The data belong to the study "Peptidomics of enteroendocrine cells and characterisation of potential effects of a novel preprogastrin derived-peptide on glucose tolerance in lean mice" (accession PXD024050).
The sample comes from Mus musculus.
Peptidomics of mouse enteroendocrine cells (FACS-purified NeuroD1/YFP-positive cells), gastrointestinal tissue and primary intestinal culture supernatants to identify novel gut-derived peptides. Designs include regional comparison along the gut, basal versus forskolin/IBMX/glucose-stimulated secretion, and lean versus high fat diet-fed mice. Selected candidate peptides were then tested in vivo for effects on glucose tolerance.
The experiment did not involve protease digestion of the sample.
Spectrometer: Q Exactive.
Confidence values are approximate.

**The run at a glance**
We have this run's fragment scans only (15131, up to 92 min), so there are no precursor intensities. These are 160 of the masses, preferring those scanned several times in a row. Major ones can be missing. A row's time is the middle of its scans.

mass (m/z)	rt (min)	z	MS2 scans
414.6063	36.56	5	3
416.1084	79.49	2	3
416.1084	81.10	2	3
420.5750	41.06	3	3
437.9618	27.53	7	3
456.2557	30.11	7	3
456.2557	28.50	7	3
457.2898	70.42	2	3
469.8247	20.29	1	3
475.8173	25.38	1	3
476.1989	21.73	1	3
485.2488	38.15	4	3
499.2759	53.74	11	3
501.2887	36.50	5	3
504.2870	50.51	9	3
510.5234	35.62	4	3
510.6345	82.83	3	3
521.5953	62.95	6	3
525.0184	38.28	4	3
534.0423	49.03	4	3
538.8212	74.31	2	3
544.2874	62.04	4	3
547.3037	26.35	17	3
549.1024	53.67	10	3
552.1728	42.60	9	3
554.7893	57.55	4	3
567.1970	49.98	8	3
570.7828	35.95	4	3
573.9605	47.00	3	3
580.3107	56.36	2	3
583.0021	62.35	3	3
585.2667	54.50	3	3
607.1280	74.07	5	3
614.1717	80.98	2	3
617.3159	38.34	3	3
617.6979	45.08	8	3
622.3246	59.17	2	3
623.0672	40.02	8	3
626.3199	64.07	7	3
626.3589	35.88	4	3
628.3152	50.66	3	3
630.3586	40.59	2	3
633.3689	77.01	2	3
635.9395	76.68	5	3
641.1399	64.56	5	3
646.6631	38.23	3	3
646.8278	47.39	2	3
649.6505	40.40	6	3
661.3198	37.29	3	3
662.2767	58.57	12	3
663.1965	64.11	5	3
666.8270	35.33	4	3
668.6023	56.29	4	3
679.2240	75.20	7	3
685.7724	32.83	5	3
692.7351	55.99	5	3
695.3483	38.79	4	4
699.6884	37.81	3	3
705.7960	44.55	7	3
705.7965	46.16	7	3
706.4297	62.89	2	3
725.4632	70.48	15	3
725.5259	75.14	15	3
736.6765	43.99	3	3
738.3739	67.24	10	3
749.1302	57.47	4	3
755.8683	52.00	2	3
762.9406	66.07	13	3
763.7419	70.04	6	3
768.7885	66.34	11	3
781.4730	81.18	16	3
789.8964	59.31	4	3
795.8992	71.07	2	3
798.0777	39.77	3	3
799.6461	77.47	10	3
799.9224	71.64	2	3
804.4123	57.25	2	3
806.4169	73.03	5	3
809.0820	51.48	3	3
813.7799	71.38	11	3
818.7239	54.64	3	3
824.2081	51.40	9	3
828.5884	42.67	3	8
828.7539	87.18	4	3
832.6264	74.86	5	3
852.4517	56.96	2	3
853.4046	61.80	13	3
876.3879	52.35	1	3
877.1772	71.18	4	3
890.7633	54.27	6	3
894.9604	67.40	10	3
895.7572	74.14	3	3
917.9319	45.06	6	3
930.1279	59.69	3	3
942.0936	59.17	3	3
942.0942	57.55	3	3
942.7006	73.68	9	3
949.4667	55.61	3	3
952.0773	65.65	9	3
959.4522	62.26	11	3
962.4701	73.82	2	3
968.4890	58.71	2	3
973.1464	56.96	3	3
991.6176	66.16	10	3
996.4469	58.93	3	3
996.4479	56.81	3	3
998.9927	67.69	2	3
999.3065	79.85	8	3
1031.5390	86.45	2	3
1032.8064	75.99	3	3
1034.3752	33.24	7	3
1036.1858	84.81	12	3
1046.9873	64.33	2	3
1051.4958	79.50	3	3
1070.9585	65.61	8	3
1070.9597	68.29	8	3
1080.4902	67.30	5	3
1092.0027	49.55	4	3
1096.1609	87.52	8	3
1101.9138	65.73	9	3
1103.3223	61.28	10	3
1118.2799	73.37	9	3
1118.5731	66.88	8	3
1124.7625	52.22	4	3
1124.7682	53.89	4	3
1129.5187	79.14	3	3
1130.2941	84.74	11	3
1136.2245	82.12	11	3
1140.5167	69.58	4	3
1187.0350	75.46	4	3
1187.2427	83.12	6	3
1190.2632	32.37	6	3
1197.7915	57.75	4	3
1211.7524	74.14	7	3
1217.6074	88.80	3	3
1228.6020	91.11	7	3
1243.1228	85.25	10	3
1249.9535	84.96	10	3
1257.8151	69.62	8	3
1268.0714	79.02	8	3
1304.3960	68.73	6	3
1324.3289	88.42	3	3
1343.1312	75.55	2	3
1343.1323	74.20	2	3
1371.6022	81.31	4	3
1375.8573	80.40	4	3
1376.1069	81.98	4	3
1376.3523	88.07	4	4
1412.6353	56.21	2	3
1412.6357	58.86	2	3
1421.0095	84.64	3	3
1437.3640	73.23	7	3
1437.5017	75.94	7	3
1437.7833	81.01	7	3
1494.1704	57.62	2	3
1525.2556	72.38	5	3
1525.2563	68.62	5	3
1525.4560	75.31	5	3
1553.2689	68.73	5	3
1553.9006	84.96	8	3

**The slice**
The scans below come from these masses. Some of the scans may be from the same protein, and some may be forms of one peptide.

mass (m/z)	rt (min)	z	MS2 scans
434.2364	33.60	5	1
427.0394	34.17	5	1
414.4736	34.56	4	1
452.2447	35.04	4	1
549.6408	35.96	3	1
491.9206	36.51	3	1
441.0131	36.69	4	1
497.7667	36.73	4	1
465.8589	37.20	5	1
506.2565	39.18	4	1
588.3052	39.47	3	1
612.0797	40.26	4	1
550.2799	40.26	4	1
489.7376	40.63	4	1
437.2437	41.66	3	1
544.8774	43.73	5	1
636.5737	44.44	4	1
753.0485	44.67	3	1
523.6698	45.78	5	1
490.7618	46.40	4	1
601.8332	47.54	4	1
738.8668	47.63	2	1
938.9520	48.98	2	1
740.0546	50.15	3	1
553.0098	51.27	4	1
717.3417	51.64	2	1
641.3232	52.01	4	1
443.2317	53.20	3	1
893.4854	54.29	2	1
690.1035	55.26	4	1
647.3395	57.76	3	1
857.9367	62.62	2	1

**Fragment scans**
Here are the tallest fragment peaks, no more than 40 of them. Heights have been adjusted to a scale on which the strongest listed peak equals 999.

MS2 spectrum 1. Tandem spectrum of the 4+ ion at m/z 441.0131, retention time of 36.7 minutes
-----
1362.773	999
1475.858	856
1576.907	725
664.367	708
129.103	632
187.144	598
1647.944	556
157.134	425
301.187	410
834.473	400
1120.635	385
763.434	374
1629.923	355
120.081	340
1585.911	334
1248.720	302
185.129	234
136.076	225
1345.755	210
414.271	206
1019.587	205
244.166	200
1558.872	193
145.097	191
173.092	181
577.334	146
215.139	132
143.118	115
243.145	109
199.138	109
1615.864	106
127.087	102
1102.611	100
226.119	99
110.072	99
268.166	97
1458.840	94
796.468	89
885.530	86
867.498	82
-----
Identified fragments: [(244.17, "y2 +PK"), (301.19, "y3 +G"), (414.27, "y4 +L"), (577.33, "y5 +Y"), (664.37, "y6 +S"), (763.43, "y7 +V"), (834.47, "y8 +A"), (1019.59, "y10 +GK"), (1120.64, "y11 +T"), (1248.72, "y12 +K"), (1362.77, "y13 +N"), (1475.86, "y14 +L"), (1576.91, "y15 +T"), (1647.94, "y16 +A"), (185.13, "b2 +LA"), (129.10, "y1-H2O"), (1345.76, "y13-NH3"), (1458.84, "y14-NH3"), (1629.92, "y16-H2O"), (268.17, "b3-H2O"), (157.13, "a2"), (145.10, "internal AT-CO"), (173.09, "internal AT"), (187.14, "internal TL-CO"), (215.14, "internal TL"), (243.15, "internal NK"), (136.08, "imm Y")]
Proposed peptide: LATLNKTGKAVSYLGPK, 99%
Source protein: Copper transport protein ATOX1 (Atox1, O08997)

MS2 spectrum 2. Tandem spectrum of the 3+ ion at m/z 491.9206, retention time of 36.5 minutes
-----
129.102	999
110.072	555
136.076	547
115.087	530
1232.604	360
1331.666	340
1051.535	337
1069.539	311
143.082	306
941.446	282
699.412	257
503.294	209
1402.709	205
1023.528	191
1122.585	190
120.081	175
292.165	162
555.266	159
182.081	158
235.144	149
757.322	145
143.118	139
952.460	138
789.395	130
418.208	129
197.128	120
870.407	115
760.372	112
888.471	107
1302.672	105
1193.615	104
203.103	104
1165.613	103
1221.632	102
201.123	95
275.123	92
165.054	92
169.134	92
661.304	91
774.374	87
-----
Identified fragments: [(182.08, "y1 +Y"), (418.21, "y3 +HV"), (555.27, "y4 +H"), (757.32, "y6 +SD"), (870.41, "y7 +L"), (941.45, "y8 +A"), (1069.54, "y9 +K"), (1232.60, "y10 +Y"), (1331.67, "y11 +V"), (1402.71, "y12 +A"), (143.08, "b2 +AA"), (1193.62, "b11"), (1051.54, "y9-H2O"), (699.41, "b7-H2O"), (115.09, "a2"), (1165.61, "a11"), (201.12, "internal LS"), (275.12, "internal HH"), (292.17, "internal YK"), (110.07, "imm H"), (136.08, "imm Y")]
Proposed peptide: AAVYKALSDHHVY, 99%
Source protein: Fructose-bisphosphate aldolase A (Aldoa, P05064) (or a close relative)

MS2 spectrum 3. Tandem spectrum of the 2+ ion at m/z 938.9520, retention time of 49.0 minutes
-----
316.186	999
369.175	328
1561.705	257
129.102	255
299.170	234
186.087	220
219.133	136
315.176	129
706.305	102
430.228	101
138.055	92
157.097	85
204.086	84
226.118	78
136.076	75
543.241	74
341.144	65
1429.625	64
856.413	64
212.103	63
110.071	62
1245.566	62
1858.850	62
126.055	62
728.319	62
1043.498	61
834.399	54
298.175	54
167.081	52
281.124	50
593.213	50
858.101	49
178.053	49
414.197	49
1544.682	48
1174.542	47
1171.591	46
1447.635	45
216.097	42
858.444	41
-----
Identified fragments: [(219.13, "y2 +SL"), (316.19, "y3 +P"), (430.23, "y4 +N"), (1043.50, "y10"), (1171.59, "y11 +K"), (186.09, "b2 +NA"), (299.17, "b3 +I"), (414.20, "b4 +D"), (543.24, "b5 +E"), (706.31, "b6 +Y"), (834.40, "b7 +K"), (1174.54, "b10 +PQD"), (1245.57, "b11 +A"), (1561.71, "b14 +TTN"), (298.18, "y3-H2O"), (1544.68, "b14-NH3"), (212.10, "internal NP"), (216.10, "internal TN"), (226.12, "internal PQ"), (341.14, "internal PQD"), (136.08, "imm Y")]
Proposed peptide: NAIDEYKPQDATTNPSL, 99%
Source protein: Transaldolase (Taldo1, Q93092)

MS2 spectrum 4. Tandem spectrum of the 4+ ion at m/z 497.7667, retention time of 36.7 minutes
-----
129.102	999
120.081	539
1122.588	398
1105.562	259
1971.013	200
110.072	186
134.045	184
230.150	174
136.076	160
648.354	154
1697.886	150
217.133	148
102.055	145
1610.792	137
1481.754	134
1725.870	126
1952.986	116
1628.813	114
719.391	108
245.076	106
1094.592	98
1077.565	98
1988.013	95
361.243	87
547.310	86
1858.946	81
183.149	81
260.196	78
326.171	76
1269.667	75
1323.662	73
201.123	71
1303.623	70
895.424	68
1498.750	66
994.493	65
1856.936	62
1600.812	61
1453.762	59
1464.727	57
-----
Identified fragments: [(260.20, "y2 +KL"), (361.24, "y3 +T"), (547.31, "y5 +GE"), (648.35, "y6 +T"), (719.39, "y7 +A"), (1303.62, "y12"), (1122.59, "b10"), (1498.75, "b14"), (1856.94, "b17 +ETK"), (1628.81, "y15-NH3"), (326.17, "b3-NH3"), (1105.56, "b10-NH3"), (1323.66, "b12-NH3"), (1094.59, "a10"), (230.15, "internal TK"), (102.06, "imm E"), (110.07, "imm H"), (120.08, "imm F")]
Proposed peptide: KVDITKNGEHFATGETKL, 99%
Source protein: BPI fold containing family B, member 9B (Bpifb9b, A2AJD1)

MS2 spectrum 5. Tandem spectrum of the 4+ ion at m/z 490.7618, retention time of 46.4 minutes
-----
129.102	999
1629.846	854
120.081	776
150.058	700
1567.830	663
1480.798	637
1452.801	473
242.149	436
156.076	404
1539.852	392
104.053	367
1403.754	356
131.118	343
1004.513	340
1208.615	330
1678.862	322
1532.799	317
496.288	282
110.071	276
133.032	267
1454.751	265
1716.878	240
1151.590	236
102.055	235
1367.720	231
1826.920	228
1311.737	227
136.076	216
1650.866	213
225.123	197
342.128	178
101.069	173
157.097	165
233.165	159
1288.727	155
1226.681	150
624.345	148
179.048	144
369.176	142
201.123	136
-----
Identified fragments: [(156.08, "y1 +H"), (496.29, "y5"), (624.35, "y7 +GA"), (1004.51, "b10"), (1151.59, "b11 +F"), (1208.62, "b12 +G"), (242.15, "internal GAL"), (110.07, "imm H"), (120.08, "imm F")]
Proposed peptide: AKNFGPKGFGFGQGAGALVH, 90%
Source protein: Cysteine and glycine-rich protein 1 (Csrp1, P97315)

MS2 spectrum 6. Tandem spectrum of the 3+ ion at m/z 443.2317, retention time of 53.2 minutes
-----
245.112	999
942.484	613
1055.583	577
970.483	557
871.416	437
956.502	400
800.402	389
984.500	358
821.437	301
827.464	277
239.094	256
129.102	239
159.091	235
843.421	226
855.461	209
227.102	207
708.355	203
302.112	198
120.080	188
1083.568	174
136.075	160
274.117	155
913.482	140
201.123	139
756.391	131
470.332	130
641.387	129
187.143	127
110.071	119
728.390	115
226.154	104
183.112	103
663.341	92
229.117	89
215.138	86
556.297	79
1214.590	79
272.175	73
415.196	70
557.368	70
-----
Identified fragments: [(245.11, "y2 +PE"), (663.34, "y5 +RYV"), (800.40, "y6 +H"), (913.48, "y7 +I"), (1214.59, "y9 +DW"), (229.12, "b2 +LD"), (415.20, "b3 +W"), (821.44, "b6 +IHR"), (984.50, "b7 +Y"), (1083.57, "b8 +V"), (227.10, "y2-H2O"), (201.12, "a2"), (956.50, "a7"), (556.30, "internal HRYV"), (110.07, "imm H"), (136.08, "imm Y"), (159.09, "imm W")]
Proposed peptide: LDWIHRYVPE, 99%
Source protein: Tryptase beta-2 (Tpsb2, P21845)

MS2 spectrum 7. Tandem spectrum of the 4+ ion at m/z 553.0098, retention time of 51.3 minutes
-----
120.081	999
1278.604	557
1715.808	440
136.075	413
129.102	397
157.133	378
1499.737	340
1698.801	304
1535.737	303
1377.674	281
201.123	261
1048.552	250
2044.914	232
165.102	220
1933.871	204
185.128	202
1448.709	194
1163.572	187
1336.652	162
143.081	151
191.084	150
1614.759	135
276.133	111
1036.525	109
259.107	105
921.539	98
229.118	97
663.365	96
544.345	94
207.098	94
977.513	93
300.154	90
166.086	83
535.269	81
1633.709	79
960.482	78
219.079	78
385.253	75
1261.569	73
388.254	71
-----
Identified fragments: [(535.27, "y5"), (663.37, "y6 +K"), (1036.53, "y9 +LME"), (1336.65, "y12 +GKD"), (1499.74, "y13 +Y"), (1614.76, "y14 +D"), (1715.81, "y15 +T"), (1933.87, "y17 +SM"), (276.13, "b2 +FQ"), (1698.80, "y15-NH3"), (259.11, "b2-NH3"), (2044.91, "b18-NH3"), (191.08, "internal SM-CO"), (201.12, "internal DL-CO"), (219.08, "internal SM"), (229.12, "internal DL"), (120.08, "imm F"), (136.08, "imm Y")]
Proposed peptide: FQSMTDYGKDLMEKAKTSE, 90%
Source protein: Apolipoprotein A-II (Apoa2, P09813)

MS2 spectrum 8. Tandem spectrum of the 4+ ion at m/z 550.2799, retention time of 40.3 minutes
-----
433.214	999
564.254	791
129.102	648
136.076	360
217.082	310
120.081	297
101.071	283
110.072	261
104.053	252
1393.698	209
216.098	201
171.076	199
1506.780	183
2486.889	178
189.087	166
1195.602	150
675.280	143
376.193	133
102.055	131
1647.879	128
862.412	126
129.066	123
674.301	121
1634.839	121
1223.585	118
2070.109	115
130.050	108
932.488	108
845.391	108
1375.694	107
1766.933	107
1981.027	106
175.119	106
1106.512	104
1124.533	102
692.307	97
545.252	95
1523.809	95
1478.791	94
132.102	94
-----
Identified fragments: [(175.12, "y1 +R"), (376.19, "y3 +SN"), (433.21, "y4 +G"), (564.25, "y5 +M"), (692.31, "y6 +Q"), (862.41, "y8 +GL"), (1766.93, "y16"), (217.08, "b2 +TD"), (545.25, "b5 +SQL"), (1124.53, "b10"), (1223.59, "b11 +V"), (1393.70, "b13 +IG"), (1506.78, "b14 +L"), (1634.84, "b15 +Q"), (674.30, "y6-H2O"), (675.28, "y6-NH3"), (845.39, "y8-NH3"), (1106.51, "b10-H2O"), (1375.69, "b13-H2O"), (189.09, "a2"), (1195.60, "a11"), (1478.79, "a14"), (216.10, "internal SQ"), (101.07, "imm Q"), (102.06, "imm E"), (104.05, "imm M"), (110.07, "imm H")]
Proposed peptide: TDSQLQEGKHVIGLQMGSNR, 99%
Source protein: Transgelin (Tagln, P37804)

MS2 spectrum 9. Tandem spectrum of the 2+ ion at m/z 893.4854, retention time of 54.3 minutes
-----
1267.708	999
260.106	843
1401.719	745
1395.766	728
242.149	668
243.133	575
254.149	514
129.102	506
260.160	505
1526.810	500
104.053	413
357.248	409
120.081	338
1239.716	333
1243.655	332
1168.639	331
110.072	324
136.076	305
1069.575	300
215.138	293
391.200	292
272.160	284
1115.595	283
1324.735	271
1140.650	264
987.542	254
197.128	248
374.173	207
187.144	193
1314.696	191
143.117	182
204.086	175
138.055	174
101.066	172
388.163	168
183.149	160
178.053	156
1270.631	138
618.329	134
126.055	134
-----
Identified fragments: [(260.16, "y2 +QL"), (391.20, "y3 +M"), (618.33, "y6 +VGA"), (987.54, "y9 +NRV"), (1115.60, "y10 +Q"), (1243.66, "y11 +Q"), (1314.70, "y12 +A"), (1401.72, "y13 +S"), (215.14, "b2 +LT"), (272.16, "b3 +G"), (1069.58, "b10"), (1168.64, "b11 +V"), (1267.71, "b12 +V"), (1324.74, "b13 +G"), (1395.77, "b14 +A"), (1526.81, "b15 +M"), (242.15, "y2-H2O"), (243.13, "y2-NH3"), (374.17, "y3-NH3"), (197.13, "b2-H2O"), (254.15, "b3-H2O"), (187.14, "a2"), (1140.65, "a11"), (1239.72, "a12"), (260.11, "internal MQ"), (388.16, "internal GAMQ"), (104.05, "imm M")]
Proposed peptide: LTGISAQQNRVVGAMQL, 99%
Source protein: Clathrin heavy chain 1 (Cltc, Q68FD5)

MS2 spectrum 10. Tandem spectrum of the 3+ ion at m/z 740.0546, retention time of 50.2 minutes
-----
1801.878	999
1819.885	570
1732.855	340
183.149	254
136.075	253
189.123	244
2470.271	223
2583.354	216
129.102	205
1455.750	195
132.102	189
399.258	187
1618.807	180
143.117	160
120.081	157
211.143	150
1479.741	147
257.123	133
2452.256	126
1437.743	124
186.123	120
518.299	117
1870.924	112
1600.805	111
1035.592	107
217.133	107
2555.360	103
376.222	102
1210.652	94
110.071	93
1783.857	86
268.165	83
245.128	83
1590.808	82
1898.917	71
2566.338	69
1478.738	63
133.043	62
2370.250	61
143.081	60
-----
Identified fragments: [(132.10, "y1 +L"), (189.12, "y2 +G"), (399.26, "y4 +PI"), (143.08, "b2 +AA"), (257.12, "b3 +N"), (1210.65, "b11"), (1455.75, "b14 +SAS"), (1618.81, "b15 +Y"), (1732.86, "b16 +N"), (1819.89, "b17 +S"), (1437.74, "b14-H2O"), (1600.81, "b15-H2O"), (1801.88, "b17-H2O"), (1898.92, "b18-H2O"), (1590.81, "a15"), (183.15, "internal PI-CO"), (211.14, "internal PI"), (268.17, "internal PIG"), (136.08, "imm Y")]
Proposed peptide: AANIDDKRQVVSASYNSPIGL, 90%
Source protein: PDZ and LIM domain protein 3 (Pdlim3, O70209)

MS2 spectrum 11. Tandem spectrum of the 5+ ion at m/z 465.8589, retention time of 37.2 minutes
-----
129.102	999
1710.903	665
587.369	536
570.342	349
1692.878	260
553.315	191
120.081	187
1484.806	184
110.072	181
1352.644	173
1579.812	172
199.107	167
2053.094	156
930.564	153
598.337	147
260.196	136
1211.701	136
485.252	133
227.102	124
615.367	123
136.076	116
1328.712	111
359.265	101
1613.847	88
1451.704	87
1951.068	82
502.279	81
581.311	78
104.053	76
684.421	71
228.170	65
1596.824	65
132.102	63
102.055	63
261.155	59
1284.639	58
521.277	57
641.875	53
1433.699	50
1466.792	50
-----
Identified fragments: [(132.10, "y1 +L"), (260.20, "y2 +K"), (359.27, "y3 +V"), (1328.71, "y12"), (1484.81, "y14 +GV"), (1613.85, "y15 +E"), (1710.90, "y16 +P"), (129.10, "b2(2+) +KK"), (502.28, "b4 +MN"), (615.37, "b5 +I"), (1466.79, "y14-H2O"), (1596.82, "y15-NH3"), (1692.88, "y16-H2O"), (485.25, "b4-NH3"), (598.34, "b5-NH3"), (587.37, "a5"), (199.11, "internal PE-CO"), (227.10, "internal PE"), (228.17, "internal VK"), (102.06, "imm E"), (104.05, "imm M"), (110.07, "imm H")]
Proposed peptide: KKMNIPEGVSSHTLKNSDVKL, 90%
Source protein: BPI fold containing family B, member 9B (Bpifb9b, A2AJD1)

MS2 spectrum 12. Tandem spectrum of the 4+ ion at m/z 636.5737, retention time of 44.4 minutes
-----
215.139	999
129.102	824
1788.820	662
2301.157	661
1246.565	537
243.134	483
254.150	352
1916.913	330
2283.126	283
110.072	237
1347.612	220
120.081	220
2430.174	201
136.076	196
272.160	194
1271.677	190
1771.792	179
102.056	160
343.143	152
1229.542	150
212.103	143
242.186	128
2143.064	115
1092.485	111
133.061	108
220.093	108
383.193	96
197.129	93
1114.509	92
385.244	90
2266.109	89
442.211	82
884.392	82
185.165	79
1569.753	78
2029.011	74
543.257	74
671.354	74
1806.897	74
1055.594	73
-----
Identified fragments: [(133.06, "y1 +N"), (220.09, "y2 +S"), (884.39, "y7"), (1092.49, "y9 +HA"), (1246.57, "y11 +PG"), (1347.61, "y12 +T"), (1788.82, "y16"), (1916.91, "y17 +K"), (2143.06, "y19 +LL"), (2301.16, "y21 +GT"), (2430.17, "y22 +E"), (243.13, "b2 +LE"), (1229.54, "y11-NH3"), (1771.79, "y16-NH3"), (2283.13, "y21-H2O"), (383.19, "b4-H2O"), (215.14, "a2"), (272.16, "a3"), (212.10, "internal PN"), (242.19, "internal LK"), (343.14, "internal PNM"), (385.24, "internal GTLL"), (442.21, "internal PNMV"), (543.26, "internal PNMVT"), (102.06, "imm E"), (110.07, "imm H"), (120.08, "imm F")]
Proposed peptide: LEGTLLKPNMVTPGHAC(+57.02)TQKFSN, 99%
Source protein: Fructose-bisphosphate aldolase A (Aldoa, P05064)

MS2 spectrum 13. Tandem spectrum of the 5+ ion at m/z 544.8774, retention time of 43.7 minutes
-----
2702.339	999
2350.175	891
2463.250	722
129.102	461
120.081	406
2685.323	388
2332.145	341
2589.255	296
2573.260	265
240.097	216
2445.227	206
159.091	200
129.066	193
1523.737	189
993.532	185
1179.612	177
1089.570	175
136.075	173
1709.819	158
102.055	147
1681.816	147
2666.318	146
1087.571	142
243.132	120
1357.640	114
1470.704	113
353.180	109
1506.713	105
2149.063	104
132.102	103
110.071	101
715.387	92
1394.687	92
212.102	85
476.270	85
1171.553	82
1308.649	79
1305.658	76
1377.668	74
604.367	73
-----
Identified fragments: [(132.10, "y1 +L"), (476.27, "y4 +SKE"), (604.37, "y5 +K"), (993.53, "y8 +FNQ"), (1179.61, "y9 +W"), (1308.65, "y10 +E"), (2350.18, "y19"), (2463.25, "y20 +L"), (2332.15, "b19"), (2589.26, "b21 +KE"), (243.13, "y2-H2O"), (715.39, "y6-NH3"), (2445.23, "y20-H2O"), (240.10, "b2-H2O"), (353.18, "b3-H2O"), (1394.69, "b12-H2O"), (1523.74, "b13-H2O"), (1709.82, "b14-H2O"), (102.06, "a1"), (120.08, "imm F"), (159.09, "imm W")]
Proposed peptide: EQLAEKNRKDAEEWFNQKSKEL, 90%
Source protein: Keratin, type I cytoskeletal 10 (Krt10, P02535) (or a close relative)

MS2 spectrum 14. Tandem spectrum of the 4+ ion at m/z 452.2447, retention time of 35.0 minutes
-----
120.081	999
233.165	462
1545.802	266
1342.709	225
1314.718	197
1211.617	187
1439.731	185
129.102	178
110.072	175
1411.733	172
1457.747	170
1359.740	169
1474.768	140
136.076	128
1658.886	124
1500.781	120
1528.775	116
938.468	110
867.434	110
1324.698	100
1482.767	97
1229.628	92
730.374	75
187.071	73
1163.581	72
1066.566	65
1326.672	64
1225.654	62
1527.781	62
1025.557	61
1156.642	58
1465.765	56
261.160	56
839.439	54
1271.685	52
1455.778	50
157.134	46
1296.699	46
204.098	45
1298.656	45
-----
Identified fragments: [(204.10, "y2 +NA"), (1359.74, "y11"), (1474.77, "y12 +D"), (1545.80, "y13 +A"), (1658.89, "y14 +I"), (261.16, "b2 +FI"), (187.07, "y2-NH3"), (1342.71, "y11-NH3"), (1457.75, "y12-NH3"), (1527.78, "y13-H2O"), (1528.78, "y13-NH3"), (233.17, "a2"), (110.07, "imm H"), (120.08, "imm F"), (136.08, "imm Y")]
Proposed peptide: FIADHIRHHAKYLNA, 90%
Source protein: S-formylglutathione hydrolase (Esd, Q9R0P3)

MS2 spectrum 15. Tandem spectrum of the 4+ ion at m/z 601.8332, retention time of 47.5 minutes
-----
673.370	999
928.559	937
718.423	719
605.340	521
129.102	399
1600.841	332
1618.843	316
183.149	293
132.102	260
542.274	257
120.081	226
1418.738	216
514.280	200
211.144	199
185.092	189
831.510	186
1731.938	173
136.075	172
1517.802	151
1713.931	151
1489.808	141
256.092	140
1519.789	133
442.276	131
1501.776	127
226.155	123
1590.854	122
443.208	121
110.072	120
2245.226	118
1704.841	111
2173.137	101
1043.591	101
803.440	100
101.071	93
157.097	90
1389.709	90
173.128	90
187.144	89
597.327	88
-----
Identified fragments: [(132.10, "y1 +L"), (673.37, "y6"), (185.09, "b2 +PS"), (1418.74, "b14"), (1517.80, "b15 +V"), (1618.84, "b16 +T"), (1731.94, "b17 +I"), (1600.84, "b16-H2O"), (1713.93, "b17-H2O"), (157.10, "a2"), (1489.81, "a15"), (1590.85, "a16"), (597.33, "precursor-H2O(4+)"), (443.21, "internal PKGC(+57.02)"), (542.27, "internal PKGC(+57.02)V"), (101.07, "imm Q"), (110.07, "imm H")]
Proposed peptide: PSLGLQGSVNHKEAVTIPKGC(+57.02)VL, 90%
Source protein: Gasdermin-A2 (Gsdma2, Q32M21)

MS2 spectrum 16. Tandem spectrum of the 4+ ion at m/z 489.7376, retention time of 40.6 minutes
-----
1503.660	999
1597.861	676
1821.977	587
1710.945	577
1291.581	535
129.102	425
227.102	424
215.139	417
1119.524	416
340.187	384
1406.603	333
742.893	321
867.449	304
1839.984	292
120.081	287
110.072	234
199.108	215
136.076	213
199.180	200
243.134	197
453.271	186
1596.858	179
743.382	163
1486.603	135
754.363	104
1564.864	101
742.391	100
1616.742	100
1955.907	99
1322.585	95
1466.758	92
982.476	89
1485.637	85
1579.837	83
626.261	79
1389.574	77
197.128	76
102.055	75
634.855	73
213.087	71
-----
Identified fragments: [(754.36, "y5"), (867.45, "y6 +L"), (982.48, "y7 +D"), (1119.52, "y8 +H"), (1291.58, "y10 +GD"), (1406.60, "y11 +D"), (1503.66, "y12 +P"), (1616.74, "y13 +L"), (227.10, "b2 +PE"), (340.19, "b3 +I"), (453.27, "b4 +L"), (1389.57, "y11-NH3"), (1485.64, "y12-H2O"), (199.11, "a2"), (213.09, "internal PD"), (215.14, "internal EI-CO"), (243.13, "internal EI"), (102.06, "imm E"), (110.07, "imm H"), (136.08, "imm Y")]
Proposed peptide: PEILPDGDHDLKRC(+57.02)QY, 99%
Source protein: Fructose-bisphosphate aldolase A (Aldoa, P05064) (or a close relative)

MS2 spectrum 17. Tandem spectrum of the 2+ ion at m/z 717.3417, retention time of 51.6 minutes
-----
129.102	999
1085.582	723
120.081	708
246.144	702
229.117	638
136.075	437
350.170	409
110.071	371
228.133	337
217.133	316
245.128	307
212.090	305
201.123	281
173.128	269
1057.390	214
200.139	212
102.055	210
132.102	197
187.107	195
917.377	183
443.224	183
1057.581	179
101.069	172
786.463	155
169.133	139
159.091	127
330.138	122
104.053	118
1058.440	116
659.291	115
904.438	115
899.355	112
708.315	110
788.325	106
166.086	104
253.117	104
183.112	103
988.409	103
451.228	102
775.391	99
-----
Identified fragments: [(132.10, "y1 +L"), (246.14, "y2 +N"), (775.39, "y7"), (904.44, "y8 +E"), (201.12, "b2 +LS"), (443.22, "b5 +GGQ"), (659.29, "b7 +SE"), (917.38, "b9 +EE"), (988.41, "b10 +A"), (228.13, "y2-H2O"), (229.12, "y2-NH3"), (183.11, "b2-H2O"), (1058.44, "b11-NH3"), (173.13, "a2"), (330.14, "internal SGGQ"), (102.06, "imm E")]
Proposed peptide: LSGGQSEEEASINL, 70%; LSGGQSEEEASLNL, 30%
Mass alone cannot separate the I and L versions.
Source protein: Fructose-bisphosphate aldolase A (Aldoa, P05064) (or a close relative)

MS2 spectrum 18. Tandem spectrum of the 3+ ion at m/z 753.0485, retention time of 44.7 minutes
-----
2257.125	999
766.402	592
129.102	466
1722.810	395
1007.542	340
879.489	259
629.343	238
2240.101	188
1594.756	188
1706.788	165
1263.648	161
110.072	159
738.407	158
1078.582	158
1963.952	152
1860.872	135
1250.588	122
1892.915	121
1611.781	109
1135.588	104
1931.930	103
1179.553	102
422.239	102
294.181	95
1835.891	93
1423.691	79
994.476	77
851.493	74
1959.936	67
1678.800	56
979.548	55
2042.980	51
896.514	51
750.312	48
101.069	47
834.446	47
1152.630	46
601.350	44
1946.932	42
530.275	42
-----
Identified fragments: [(294.18, "y2 +KF"), (422.24, "y4 +GA"), (834.45, "y8"), (994.48, "y9 +C(+57.02)"), (1179.55, "y11 +GQ"), (1250.59, "y12 +A"), (530.28, "b4"), (629.34, "b5 +V"), (766.40, "b6 +H"), (879.49, "b7 +I"), (1007.54, "b8 +Q"), (1078.58, "b9 +A"), (1263.65, "b11 +GQ"), (1423.69, "b12 +C(+57.02)"), (1594.76, "b14 +GN"), (1722.81, "b15 +Q"), (1835.89, "b16 +I"), (1892.92, "b17 +G"), (1963.95, "b18 +A"), (1611.78, "y15-NH3"), (1946.93, "b18-NH3"), (601.35, "a5"), (738.41, "a6"), (851.49, "a7"), (979.55, "a8"), (2257.13, "precursor"), (110.07, "imm H")]
Proposed peptide: MREIVHIQAGQC(+57.02)GNQIGAKF, 50%; MREIVHLQAGQC(+57.02)GNQIGAKF, 50%
Mass alone cannot separate the I and L versions.
Source protein: Tubulin beta-4B chain (Tubb4b, P68372) (or a close relative)

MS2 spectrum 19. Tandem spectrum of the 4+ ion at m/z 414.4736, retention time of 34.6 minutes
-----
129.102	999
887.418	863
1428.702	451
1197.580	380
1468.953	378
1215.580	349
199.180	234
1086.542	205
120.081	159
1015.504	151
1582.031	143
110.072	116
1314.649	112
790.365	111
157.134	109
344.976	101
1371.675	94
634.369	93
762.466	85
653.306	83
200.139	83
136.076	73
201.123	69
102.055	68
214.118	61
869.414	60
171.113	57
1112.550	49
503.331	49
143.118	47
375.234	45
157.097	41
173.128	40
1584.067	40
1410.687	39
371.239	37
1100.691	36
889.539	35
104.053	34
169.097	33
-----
Identified fragments: [(653.31, "y5"), (790.37, "y6 +H"), (887.42, "y7 +P"), (1015.50, "y8 +K"), (1086.54, "y9 +A"), (1215.58, "y10 +E"), (1314.65, "y11 +V"), (1371.68, "y12 +G"), (1428.70, "y13 +G"), (869.41, "y7-H2O"), (1197.58, "y10-H2O"), (1410.69, "y13-H2O"), (199.18, "a2"), (129.10, "internal GV-CO"), (143.12, "internal IG-CO"), (157.10, "internal GV"), (171.11, "internal IG"), (200.14, "internal AK"), (214.12, "internal GGV"), (102.06, "imm E"), (104.05, "imm M"), (110.07, "imm H"), (136.08, "imm Y")]
Proposed peptide: IIGGVEAKPHSRPYM, 99%
Source protein: Mast cell protease 2 (Mcpt2, P15119)

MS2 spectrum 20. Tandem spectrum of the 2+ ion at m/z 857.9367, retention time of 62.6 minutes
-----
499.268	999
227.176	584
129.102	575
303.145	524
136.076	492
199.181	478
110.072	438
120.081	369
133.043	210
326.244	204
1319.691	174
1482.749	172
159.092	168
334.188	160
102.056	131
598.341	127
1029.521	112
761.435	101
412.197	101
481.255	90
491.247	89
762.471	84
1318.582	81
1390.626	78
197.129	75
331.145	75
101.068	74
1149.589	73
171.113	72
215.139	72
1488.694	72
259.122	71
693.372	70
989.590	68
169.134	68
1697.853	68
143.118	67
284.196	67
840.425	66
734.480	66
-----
Identified fragments: [(303.15, "y2 +HF"), (499.27, "y4 +PV"), (598.34, "y5 +V"), (1029.52, "y9"), (1318.58, "y11 +C(+57.02)E"), (1488.69, "y13 +VA"), (227.18, "b2 +II"), (326.24, "b3 +V"), (481.26, "y4-H2O"), (199.18, "a2"), (143.12, "internal VA-CO"), (169.13, "internal VP-CO"), (171.11, "internal VA"), (197.13, "internal VP"), (284.20, "internal IVA"), (331.15, "internal VAC(+57.02)"), (334.19, "internal PVH"), (693.37, "internal PYVPVH"), (102.06, "imm E"), (110.07, "imm H"), (120.08, "imm F"), (133.04, "imm C(cam)"), (136.08, "imm Y")]
Proposed peptide: IIVAC(+57.02)EGNPYVPVHF, 99%
Source protein: Ribonuclease pancreatic (Rnase1, P00683)

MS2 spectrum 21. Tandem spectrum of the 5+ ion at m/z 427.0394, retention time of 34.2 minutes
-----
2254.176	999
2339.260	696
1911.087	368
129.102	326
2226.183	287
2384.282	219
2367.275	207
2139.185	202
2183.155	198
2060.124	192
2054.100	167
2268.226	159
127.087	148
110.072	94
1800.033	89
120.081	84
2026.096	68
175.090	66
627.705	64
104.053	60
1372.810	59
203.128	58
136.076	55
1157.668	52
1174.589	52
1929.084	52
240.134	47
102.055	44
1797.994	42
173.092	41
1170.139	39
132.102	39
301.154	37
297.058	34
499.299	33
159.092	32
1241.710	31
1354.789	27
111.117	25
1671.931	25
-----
Identified fragments: [(132.10, "y1 +L"), (1157.67, "y9"), (1372.81, "y11 +SK"), (1671.93, "y14 +EGL"), (1800.03, "y15 +K"), (1929.08, "y16 +E"), (2060.12, "y17 +M"), (1354.79, "y11-H2O"), (1911.09, "y16-H2O"), (175.09, "a2"), (102.06, "imm E"), (104.05, "imm M"), (159.09, "imm W")]
Proposed peptide: AMEKEGLSKENARKKIWL, 90%
Source protein: NADP-dependent malic enzyme (Me1, P06801)

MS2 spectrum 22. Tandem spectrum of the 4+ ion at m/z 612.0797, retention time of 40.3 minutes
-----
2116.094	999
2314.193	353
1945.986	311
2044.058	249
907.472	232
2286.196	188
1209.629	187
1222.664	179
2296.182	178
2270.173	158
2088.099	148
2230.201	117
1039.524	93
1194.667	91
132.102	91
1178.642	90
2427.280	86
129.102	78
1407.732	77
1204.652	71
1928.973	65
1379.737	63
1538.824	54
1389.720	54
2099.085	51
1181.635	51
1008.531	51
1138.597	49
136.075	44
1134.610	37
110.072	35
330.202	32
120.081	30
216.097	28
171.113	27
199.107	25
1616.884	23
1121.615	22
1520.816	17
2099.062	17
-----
Identified fragments: [(132.10, "y1 +L"), (330.20, "y3 +PT"), (1538.82, "y14"), (2230.20, "y20"), (216.10, "b2 +SQ"), (907.47, "b8"), (1134.61, "b10 +AR"), (1945.99, "b17"), (2116.09, "b19 +VA"), (2314.19, "b21 +PT"), (1520.82, "y14-H2O"), (1928.97, "b17-NH3"), (2099.09, "b19-NH3"), (2296.18, "b21-H2O"), (2088.10, "a19"), (2286.20, "a21"), (171.11, "internal GL"), (199.11, "internal PT"), (110.07, "imm H")]
Proposed peptide: SQLHRGLDARPEVTRNDVAPTL, 90%
Source protein: Cadherin-1 (Cdh1, P09803)

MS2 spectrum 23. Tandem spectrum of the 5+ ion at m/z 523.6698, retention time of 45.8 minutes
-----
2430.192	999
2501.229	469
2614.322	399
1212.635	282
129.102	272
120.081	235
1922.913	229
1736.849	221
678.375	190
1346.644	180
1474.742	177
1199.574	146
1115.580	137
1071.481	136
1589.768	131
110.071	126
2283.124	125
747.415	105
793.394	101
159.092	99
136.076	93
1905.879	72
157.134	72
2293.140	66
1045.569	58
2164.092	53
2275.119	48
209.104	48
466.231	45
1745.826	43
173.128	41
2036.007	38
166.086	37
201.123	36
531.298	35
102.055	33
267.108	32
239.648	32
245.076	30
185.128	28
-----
Identified fragments: [(166.09, "y1 +F"), (239.65, "y3(2+) +RR"), (793.39, "y6 +DAE"), (1071.48, "y8 +YD"), (1199.57, "y9 +K"), (1346.64, "y10 +F"), (1474.74, "y11 +K"), (1589.77, "y12 +D"), (1736.85, "y13 +F"), (1922.91, "y14 +W"), (2036.01, "y15 +I"), (2164.09, "y16 +K"), (2430.19, "y18 +HE"), (2501.23, "y19 +A"), (185.13, "b2 +LA"), (2293.14, "b18"), (1905.88, "y14-NH3"), (2275.12, "b18-H2O"), (157.13, "a2"), (2614.32, "precursor"), (209.10, "internal AH"), (267.11, "internal HE"), (102.06, "imm E"), (110.07, "imm H"), (120.08, "imm F"), (136.08, "imm Y"), (159.09, "imm W")]
Proposed peptide: LAHEKIWFDKFKYDDAERRF, 99%
Source protein: Elongation factor 1-delta (Eef1d, P57776)

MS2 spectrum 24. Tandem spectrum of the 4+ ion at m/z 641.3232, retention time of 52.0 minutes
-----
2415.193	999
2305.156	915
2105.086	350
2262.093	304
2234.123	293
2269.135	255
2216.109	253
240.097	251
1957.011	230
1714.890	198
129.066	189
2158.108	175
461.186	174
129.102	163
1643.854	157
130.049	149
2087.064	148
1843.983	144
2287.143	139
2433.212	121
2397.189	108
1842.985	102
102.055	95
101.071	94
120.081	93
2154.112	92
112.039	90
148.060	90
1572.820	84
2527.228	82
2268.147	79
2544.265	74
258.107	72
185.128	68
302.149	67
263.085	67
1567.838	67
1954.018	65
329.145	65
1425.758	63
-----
Identified fragments: [(148.06, "y1 +E"), (263.09, "y2 +D"), (461.19, "y4 +PT"), (1572.82, "y13"), (1643.85, "y14 +A"), (1714.89, "y15 +A"), (1842.99, "y16 +K"), (2105.09, "y18 +FD"), (2234.12, "y19 +E"), (2305.16, "y20 +A"), (2433.21, "y21 +Q"), (130.05, "b1 +(+42.01)-S"), (258.11, "b2 +Q"), (329.15, "b3 +A"), (2415.19, "b21"), (1425.76, "y12-H2O"), (2087.06, "y18-H2O"), (2216.11, "y19-H2O"), (2287.14, "y20-H2O"), (240.10, "b2-H2O"), (1957.01, "b17-NH3"), (2397.19, "b21-H2O"), (102.06, "a1"), (101.07, "imm Q"), (120.08, "imm F"), (1843.98, "y16 M+1")]
Proposed peptide: (+42.01)-SQAEFDKAAEEVKRLKTQPTDE, 99%
Source protein: Acyl-CoA-binding protein (Dbi, P31786)

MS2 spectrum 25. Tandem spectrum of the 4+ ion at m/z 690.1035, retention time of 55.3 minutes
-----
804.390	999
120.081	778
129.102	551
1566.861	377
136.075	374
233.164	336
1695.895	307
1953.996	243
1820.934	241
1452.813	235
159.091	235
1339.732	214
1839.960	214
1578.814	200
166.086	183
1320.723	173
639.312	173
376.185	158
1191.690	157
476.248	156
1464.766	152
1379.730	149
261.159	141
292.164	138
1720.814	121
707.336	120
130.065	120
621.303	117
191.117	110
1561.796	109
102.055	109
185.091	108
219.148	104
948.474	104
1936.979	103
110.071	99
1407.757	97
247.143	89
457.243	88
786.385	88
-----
Identified fragments: [(166.09, "y1 +F"), (457.24, "y3 +KY"), (707.34, "y5 +SY"), (804.39, "y6 +P"), (261.16, "b2 +FL"), (376.19, "b3 +D"), (1339.73, "b12"), (1452.81, "b13 +I"), (1566.86, "b14 +N"), (1695.90, "b15 +E"), (1839.96, "b17 +SG"), (1954.00, "b18 +N"), (786.39, "y6-H2O"), (1936.98, "b18-NH3"), (233.16, "a2"), (185.09, "internal PS"), (292.16, "internal YK"), (476.25, "internal PSYK"), (639.31, "internal PSYKY"), (102.06, "imm E"), (120.08, "imm F"), (136.08, "imm Y")]
Proposed peptide: FLDPSGKVRPEIINESGNPSYKYF, 90%
Source protein: Thioredoxin domain-containing protein 12 (Txndc12, Q9CQU0)

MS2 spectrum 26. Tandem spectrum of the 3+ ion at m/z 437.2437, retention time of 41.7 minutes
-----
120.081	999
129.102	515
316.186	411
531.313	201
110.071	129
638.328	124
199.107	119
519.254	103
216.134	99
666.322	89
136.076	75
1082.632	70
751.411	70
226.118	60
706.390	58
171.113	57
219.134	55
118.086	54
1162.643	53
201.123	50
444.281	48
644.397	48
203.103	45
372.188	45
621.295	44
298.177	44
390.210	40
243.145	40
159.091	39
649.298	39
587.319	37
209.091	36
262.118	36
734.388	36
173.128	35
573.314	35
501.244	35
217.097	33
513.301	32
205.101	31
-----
Identified fragments: [(118.09, "y1 +V"), (219.13, "y2 +T"), (316.19, "y3 +P"), (444.28, "y4 +K"), (531.31, "y5 +S"), (644.40, "y6 +L"), (1162.64, "y10"), (262.12, "b2 +FN"), (390.21, "b3 +K"), (519.25, "b4 +E"), (666.32, "b5 +F"), (201.12, "y2-H2O"), (298.18, "y3-H2O"), (513.30, "y5-H2O"), (573.31, "y10-NH3(2+)"), (501.24, "b4-H2O"), (649.30, "b5-NH3"), (638.33, "a5"), (171.11, "internal PT-CO"), (199.11, "internal PT"), (216.13, "internal SK"), (243.15, "internal NK"), (372.19, "internal NKE"), (120.08, "imm F")]
Proposed peptide: FNKEFLSKPTV, 99%
Source protein: Cytosolic phospholipase A2 (Pla2g4a, P47713)

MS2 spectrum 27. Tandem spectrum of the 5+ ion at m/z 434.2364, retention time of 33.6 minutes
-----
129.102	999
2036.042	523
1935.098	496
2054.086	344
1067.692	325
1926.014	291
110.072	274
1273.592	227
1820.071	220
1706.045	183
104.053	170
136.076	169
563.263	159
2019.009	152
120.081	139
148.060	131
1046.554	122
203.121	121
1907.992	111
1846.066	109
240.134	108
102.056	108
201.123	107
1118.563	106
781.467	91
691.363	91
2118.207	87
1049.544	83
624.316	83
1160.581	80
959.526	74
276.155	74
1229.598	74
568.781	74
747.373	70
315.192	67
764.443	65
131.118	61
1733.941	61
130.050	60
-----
Identified fragments: [(148.06, "y1 +E"), (276.16, "y2 +K"), (563.26, "y5 +SAE"), (691.36, "y6 +K"), (568.78, "y11(2+)"), (1273.59, "y12 +H"), (1926.01, "y18"), (2054.09, "y19 +Q"), (781.47, "b7"), (130.05, "y1-H2O"), (1907.99, "y18-H2O"), (2036.04, "y19-H2O"), (764.44, "b7-NH3"), (102.06, "imm E"), (110.07, "imm H")]
Proposed peptide: IQVGRNIIHGSDSVKSAEKE, 90%
Source protein: Nucleoside diphosphate kinase A (Nme1, P15532)

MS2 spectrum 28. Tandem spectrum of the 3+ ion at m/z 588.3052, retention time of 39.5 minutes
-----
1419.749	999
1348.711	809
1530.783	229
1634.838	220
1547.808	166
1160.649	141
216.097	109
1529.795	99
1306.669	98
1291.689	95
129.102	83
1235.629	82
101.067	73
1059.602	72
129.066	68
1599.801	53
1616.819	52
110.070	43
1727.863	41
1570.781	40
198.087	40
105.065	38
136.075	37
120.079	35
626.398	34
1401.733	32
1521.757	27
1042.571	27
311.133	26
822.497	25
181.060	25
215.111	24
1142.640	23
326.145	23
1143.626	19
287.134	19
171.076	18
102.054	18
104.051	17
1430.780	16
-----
Identified fragments: [(626.40, "y5"), (1059.60, "y9"), (1160.65, "y10 +T"), (1291.69, "y11 +M"), (1348.71, "y12 +G"), (1419.75, "y13 +A"), (1547.81, "y14 +Q"), (1634.84, "y15 +S"), (129.07, "b2 +GA"), (216.10, "b3 +S"), (822.50, "y7-NH3"), (1042.57, "y9-NH3"), (1142.64, "y10-H2O"), (1143.63, "y10-NH3"), (1401.73, "y13-H2O"), (1529.80, "y14-H2O"), (1530.78, "y14-NH3"), (1616.82, "y15-H2O"), (198.09, "b3-H2O"), (326.15, "b4-H2O"), (287.13, "internal ASQ"), (104.05, "imm M"), (136.08, "imm Y")]
Proposed peptide: GASQAGMTGYGRPRQII, 99%
Source protein: Transgelin (Tagln, P37804)

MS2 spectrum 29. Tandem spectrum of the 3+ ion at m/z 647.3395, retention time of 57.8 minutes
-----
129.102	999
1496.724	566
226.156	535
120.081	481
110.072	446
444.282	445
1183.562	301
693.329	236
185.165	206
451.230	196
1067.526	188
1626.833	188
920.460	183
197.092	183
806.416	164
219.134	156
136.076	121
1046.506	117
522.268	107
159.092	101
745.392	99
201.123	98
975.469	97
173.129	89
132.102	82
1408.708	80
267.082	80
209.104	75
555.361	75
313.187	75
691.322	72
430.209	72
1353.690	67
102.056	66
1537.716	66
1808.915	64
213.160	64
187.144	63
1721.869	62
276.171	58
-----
Identified fragments: [(132.10, "y1 +L"), (219.13, "y2 +S"), (444.28, "y4 +PK"), (745.39, "y6 +WD"), (1626.83, "y14"), (451.23, "b4"), (522.27, "b5 +A"), (693.33, "b7 +GN"), (806.42, "b8 +I"), (920.46, "b9 +N"), (1067.53, "b10 +F"), (1496.72, "b13 +KWD"), (1721.87, "b15 +PK"), (1808.92, "b16 +S"), (201.12, "y2-H2O"), (197.09, "b2-H2O"), (209.10, "internal HA"), (226.16, "internal PK"), (276.17, "internal FK"), (313.19, "internal PKS"), (430.21, "internal KWD"), (110.07, "imm H"), (120.08, "imm F"), (159.09, "imm W")]
Proposed peptide: (+42.01)-TAVHAGNINFKWDPKSL, 99%
Source protein: Catenin alpha-1 (Ctnna1, P26231)

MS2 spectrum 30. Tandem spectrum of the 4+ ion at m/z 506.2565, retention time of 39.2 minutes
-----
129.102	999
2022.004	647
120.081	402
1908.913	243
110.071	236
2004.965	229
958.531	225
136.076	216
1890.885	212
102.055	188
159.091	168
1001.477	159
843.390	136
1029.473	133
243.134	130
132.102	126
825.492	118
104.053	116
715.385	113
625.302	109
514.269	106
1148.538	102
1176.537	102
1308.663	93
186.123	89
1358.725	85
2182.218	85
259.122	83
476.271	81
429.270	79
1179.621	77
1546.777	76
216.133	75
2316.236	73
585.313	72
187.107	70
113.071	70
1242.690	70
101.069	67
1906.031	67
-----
Relative to scan 13, the neutral mass is about 698.35 Da lighter. Recurring here: that scan's y1, y4, y9 and y10. Moved by the same mass: that scan's b21 to 1890.89 (b15 here).
Identified fragments: [(132.10, "y1 +L"), (476.27, "y4 +SKE"), (1179.62, "y9"), (1308.66, "y10 +E"), (514.27, "b4"), (585.31, "b5 +A"), (843.39, "b7 +EE"), (1029.47, "b8 +W"), (1176.54, "b9 +F"), (1890.89, "b15"), (243.13, "y2-H2O"), (715.39, "y6-NH3"), (1001.48, "a8"), (2022.00, "precursor"), (102.06, "imm E"), (120.08, "imm F"), (159.09, "imm W")]
Proposed peptide: NRKDAEEWFNQKSKEL, 99%
Source protein: Keratin, type I cytoskeletal 10 (Krt10, P02535) (or a close relative)

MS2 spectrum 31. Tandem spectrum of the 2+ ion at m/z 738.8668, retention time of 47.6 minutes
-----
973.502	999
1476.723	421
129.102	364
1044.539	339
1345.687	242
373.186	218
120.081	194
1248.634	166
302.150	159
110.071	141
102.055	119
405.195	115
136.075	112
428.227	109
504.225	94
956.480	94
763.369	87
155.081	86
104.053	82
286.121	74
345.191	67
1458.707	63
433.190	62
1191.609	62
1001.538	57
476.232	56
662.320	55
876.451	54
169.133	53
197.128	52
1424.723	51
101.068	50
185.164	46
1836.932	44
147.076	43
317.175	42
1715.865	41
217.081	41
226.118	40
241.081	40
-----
Identified fragments: [(147.08, "y1 +Q"), (662.32, "y6"), (763.37, "y7 +T"), (876.45, "y8 +L"), (973.50, "y9 +P"), (1044.54, "y10 +A"), (1191.61, "y11 +F"), (1248.63, "y12 +G"), (1345.69, "y13 +P"), (286.12, "b3 +MPG"), (433.19, "b4 +F"), (504.23, "b5 +A"), (373.19, "y7-H2O(2+)"), (956.48, "y9-NH3"), (405.20, "a4"), (476.23, "a5"), (1476.72, "precursor"), (155.08, "internal PG"), (302.15, "internal PGF"), (104.05, "imm M"), (120.08, "imm F")]
Proposed peptide: MPGFAPLTSRGSQQ, 99%
Source protein: Tubulin beta-4B chain (Tubb4b, P68372) (or a close relative)

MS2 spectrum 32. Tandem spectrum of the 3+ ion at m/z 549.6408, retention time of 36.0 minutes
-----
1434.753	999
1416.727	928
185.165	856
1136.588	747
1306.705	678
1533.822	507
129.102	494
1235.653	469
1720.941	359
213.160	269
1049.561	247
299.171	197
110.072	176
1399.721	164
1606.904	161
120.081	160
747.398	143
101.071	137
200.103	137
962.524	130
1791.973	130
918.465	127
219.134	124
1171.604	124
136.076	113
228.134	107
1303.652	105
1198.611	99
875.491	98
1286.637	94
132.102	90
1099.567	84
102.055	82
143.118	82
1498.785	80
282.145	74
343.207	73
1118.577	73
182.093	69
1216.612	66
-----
Identified fragments: [(132.10, "y1 +L"), (219.13, "y2 +S"), (747.40, "y7"), (875.49, "y8 +K"), (962.52, "y9 +S"), (1049.56, "y10 +S"), (1136.59, "y11 +S"), (1235.65, "y12 +V"), (1306.71, "y13 +A"), (1434.75, "y14 +Q"), (1533.82, "y15 +V"), (213.16, "b2 +IV"), (1118.58, "y11-H2O"), (1498.79, "b15-NH3"), (185.17, "a2"), (200.10, "internal QA"), (228.13, "internal VQ"), (299.17, "internal VQA"), (101.07, "imm Q"), (102.06, "imm E")]
Proposed peptide: IVQAVSSSKERSGVSL, 99%
Source protein: Histone H1.1 (H1-1, P43275)

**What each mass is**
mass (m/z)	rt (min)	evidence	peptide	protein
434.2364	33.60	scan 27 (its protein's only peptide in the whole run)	IQVGRNIIHGSDSVKSAEKE	Nme1 (rests on one peptide)
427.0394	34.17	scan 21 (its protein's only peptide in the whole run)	AMEKEGLSKENARKKIWL	Me1 (rests on one peptide)
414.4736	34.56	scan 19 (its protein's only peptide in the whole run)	IIGGVEAKPHSRPYM	Mcpt2 (rests on one peptide)
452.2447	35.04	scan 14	FIADHIRHHAKYLNA	Esd
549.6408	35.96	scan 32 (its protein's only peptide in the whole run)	IVQAVSSSKERSGVSL	H1-1 (rests on one peptide)
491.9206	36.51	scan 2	AAVYKALSDHHVY	Aldoa (or a close relative)
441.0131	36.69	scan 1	LATLNKTGKAVSYLGPK	Atox1
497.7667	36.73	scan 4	KVDITKNGEHFATGETKL	Bpifb9b
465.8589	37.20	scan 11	KKMNIPEGVSSHTLKNSDVKL	Bpifb9b
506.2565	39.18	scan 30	NRKDAEEWFNQKSKEL	Krt10 (or a close relative)
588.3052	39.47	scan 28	GASQAGMTGYGRPRQII	Tagln
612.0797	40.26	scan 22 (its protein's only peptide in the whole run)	SQLHRGLDARPEVTRNDVAPTL	Cdh1 (rests on one peptide)
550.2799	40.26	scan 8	TDSQLQEGKHVIGLQMGSNR	Tagln
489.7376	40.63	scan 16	PEILPDGDHDLKRC(+57.02)QY	Aldoa (or a close relative)
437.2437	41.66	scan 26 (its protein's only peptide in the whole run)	FNKEFLSKPTV	Pla2g4a (rests on one peptide)
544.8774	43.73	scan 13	EQLAEKNRKDAEEWFNQKSKEL	Krt10 (or a close relative)
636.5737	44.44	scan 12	LEGTLLKPNMVTPGHAC(+57.02)TQKFSN	Aldoa
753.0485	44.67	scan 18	MREIVHIQAGQC(+57.02)GNQIGAKF (I or L uncertain)	Tubb4b (or a close relative)
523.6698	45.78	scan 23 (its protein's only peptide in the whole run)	LAHEKIWFDKFKYDDAERRF	Eef1d (rests on one peptide)
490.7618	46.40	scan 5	AKNFGPKGFGFGQGAGALVH	Csrp1
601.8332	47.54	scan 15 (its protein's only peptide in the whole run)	PSLGLQGSVNHKEAVTIPKGC(+57.02)VL	Gsdma2 (rests on one peptide)
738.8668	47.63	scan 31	MPGFAPLTSRGSQQ	Tubb4b (or a close relative)
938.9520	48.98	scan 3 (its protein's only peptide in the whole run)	NAIDEYKPQDATTNPSL	Taldo1 (rests on one peptide)
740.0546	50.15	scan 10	AANIDDKRQVVSASYNSPIGL	Pdlim3
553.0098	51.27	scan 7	FQSMTDYGKDLMEKAKTSE	Apoa2
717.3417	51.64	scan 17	LSGGQSEEEASINL (I or L uncertain)	Aldoa (or a close relative)
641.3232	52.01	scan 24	(+42.01)-SQAEFDKAAEEVKRLKTQPTDE	Dbi
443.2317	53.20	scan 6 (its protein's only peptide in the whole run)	LDWIHRYVPE	Tpsb2 (rests on one peptide)
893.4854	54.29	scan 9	LTGISAQQNRVVGAMQL	Cltc
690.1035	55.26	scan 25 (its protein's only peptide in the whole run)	FLDPSGKVRPEIINESGNPSYKYF	Txndc12 (rests on one peptide)
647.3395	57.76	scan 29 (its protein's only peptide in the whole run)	(+42.01)-TAVHAGNINFKWDPKSL	Ctnna1 (rests on one peptide)
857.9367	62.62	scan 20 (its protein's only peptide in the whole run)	IIVAC(+57.02)EGNPYVPVHF	Rnase1 (rests on one peptide)

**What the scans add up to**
- Scans 2, 12, 16 and 17: 4 peptides of Fructose-bisphosphate aldolase A (Aldoa, P05064). These scans cover residues 189-204, 211-246 and 271-284 of its 364 residues. 3 of the peptides could also come from a close relative.
- Scans 4 and 11: 2 peptides of BPI fold containing family B, member 9B (Bpifb9b, A2AJD1). These scans cover residues 489-506 and 561-581 of its 591 residues.
- Scans 8 and 28: 2 peptides of Transgelin (Tagln, P37804). These scans cover residues 164-200 of its 201 residues.
- Scans 13 and 30: 2 peptides of Keratin, type I cytoskeletal 10 (Krt10, P02535). These scans cover residues 324-345 of its 570 residues.
- Scans 18 and 31: 2 peptides of Tubulin beta-4B chain (Tubb4b, P68372). These scans cover residues 1-20 and 267-280 of its 445 residues. Each could also come from a close relative.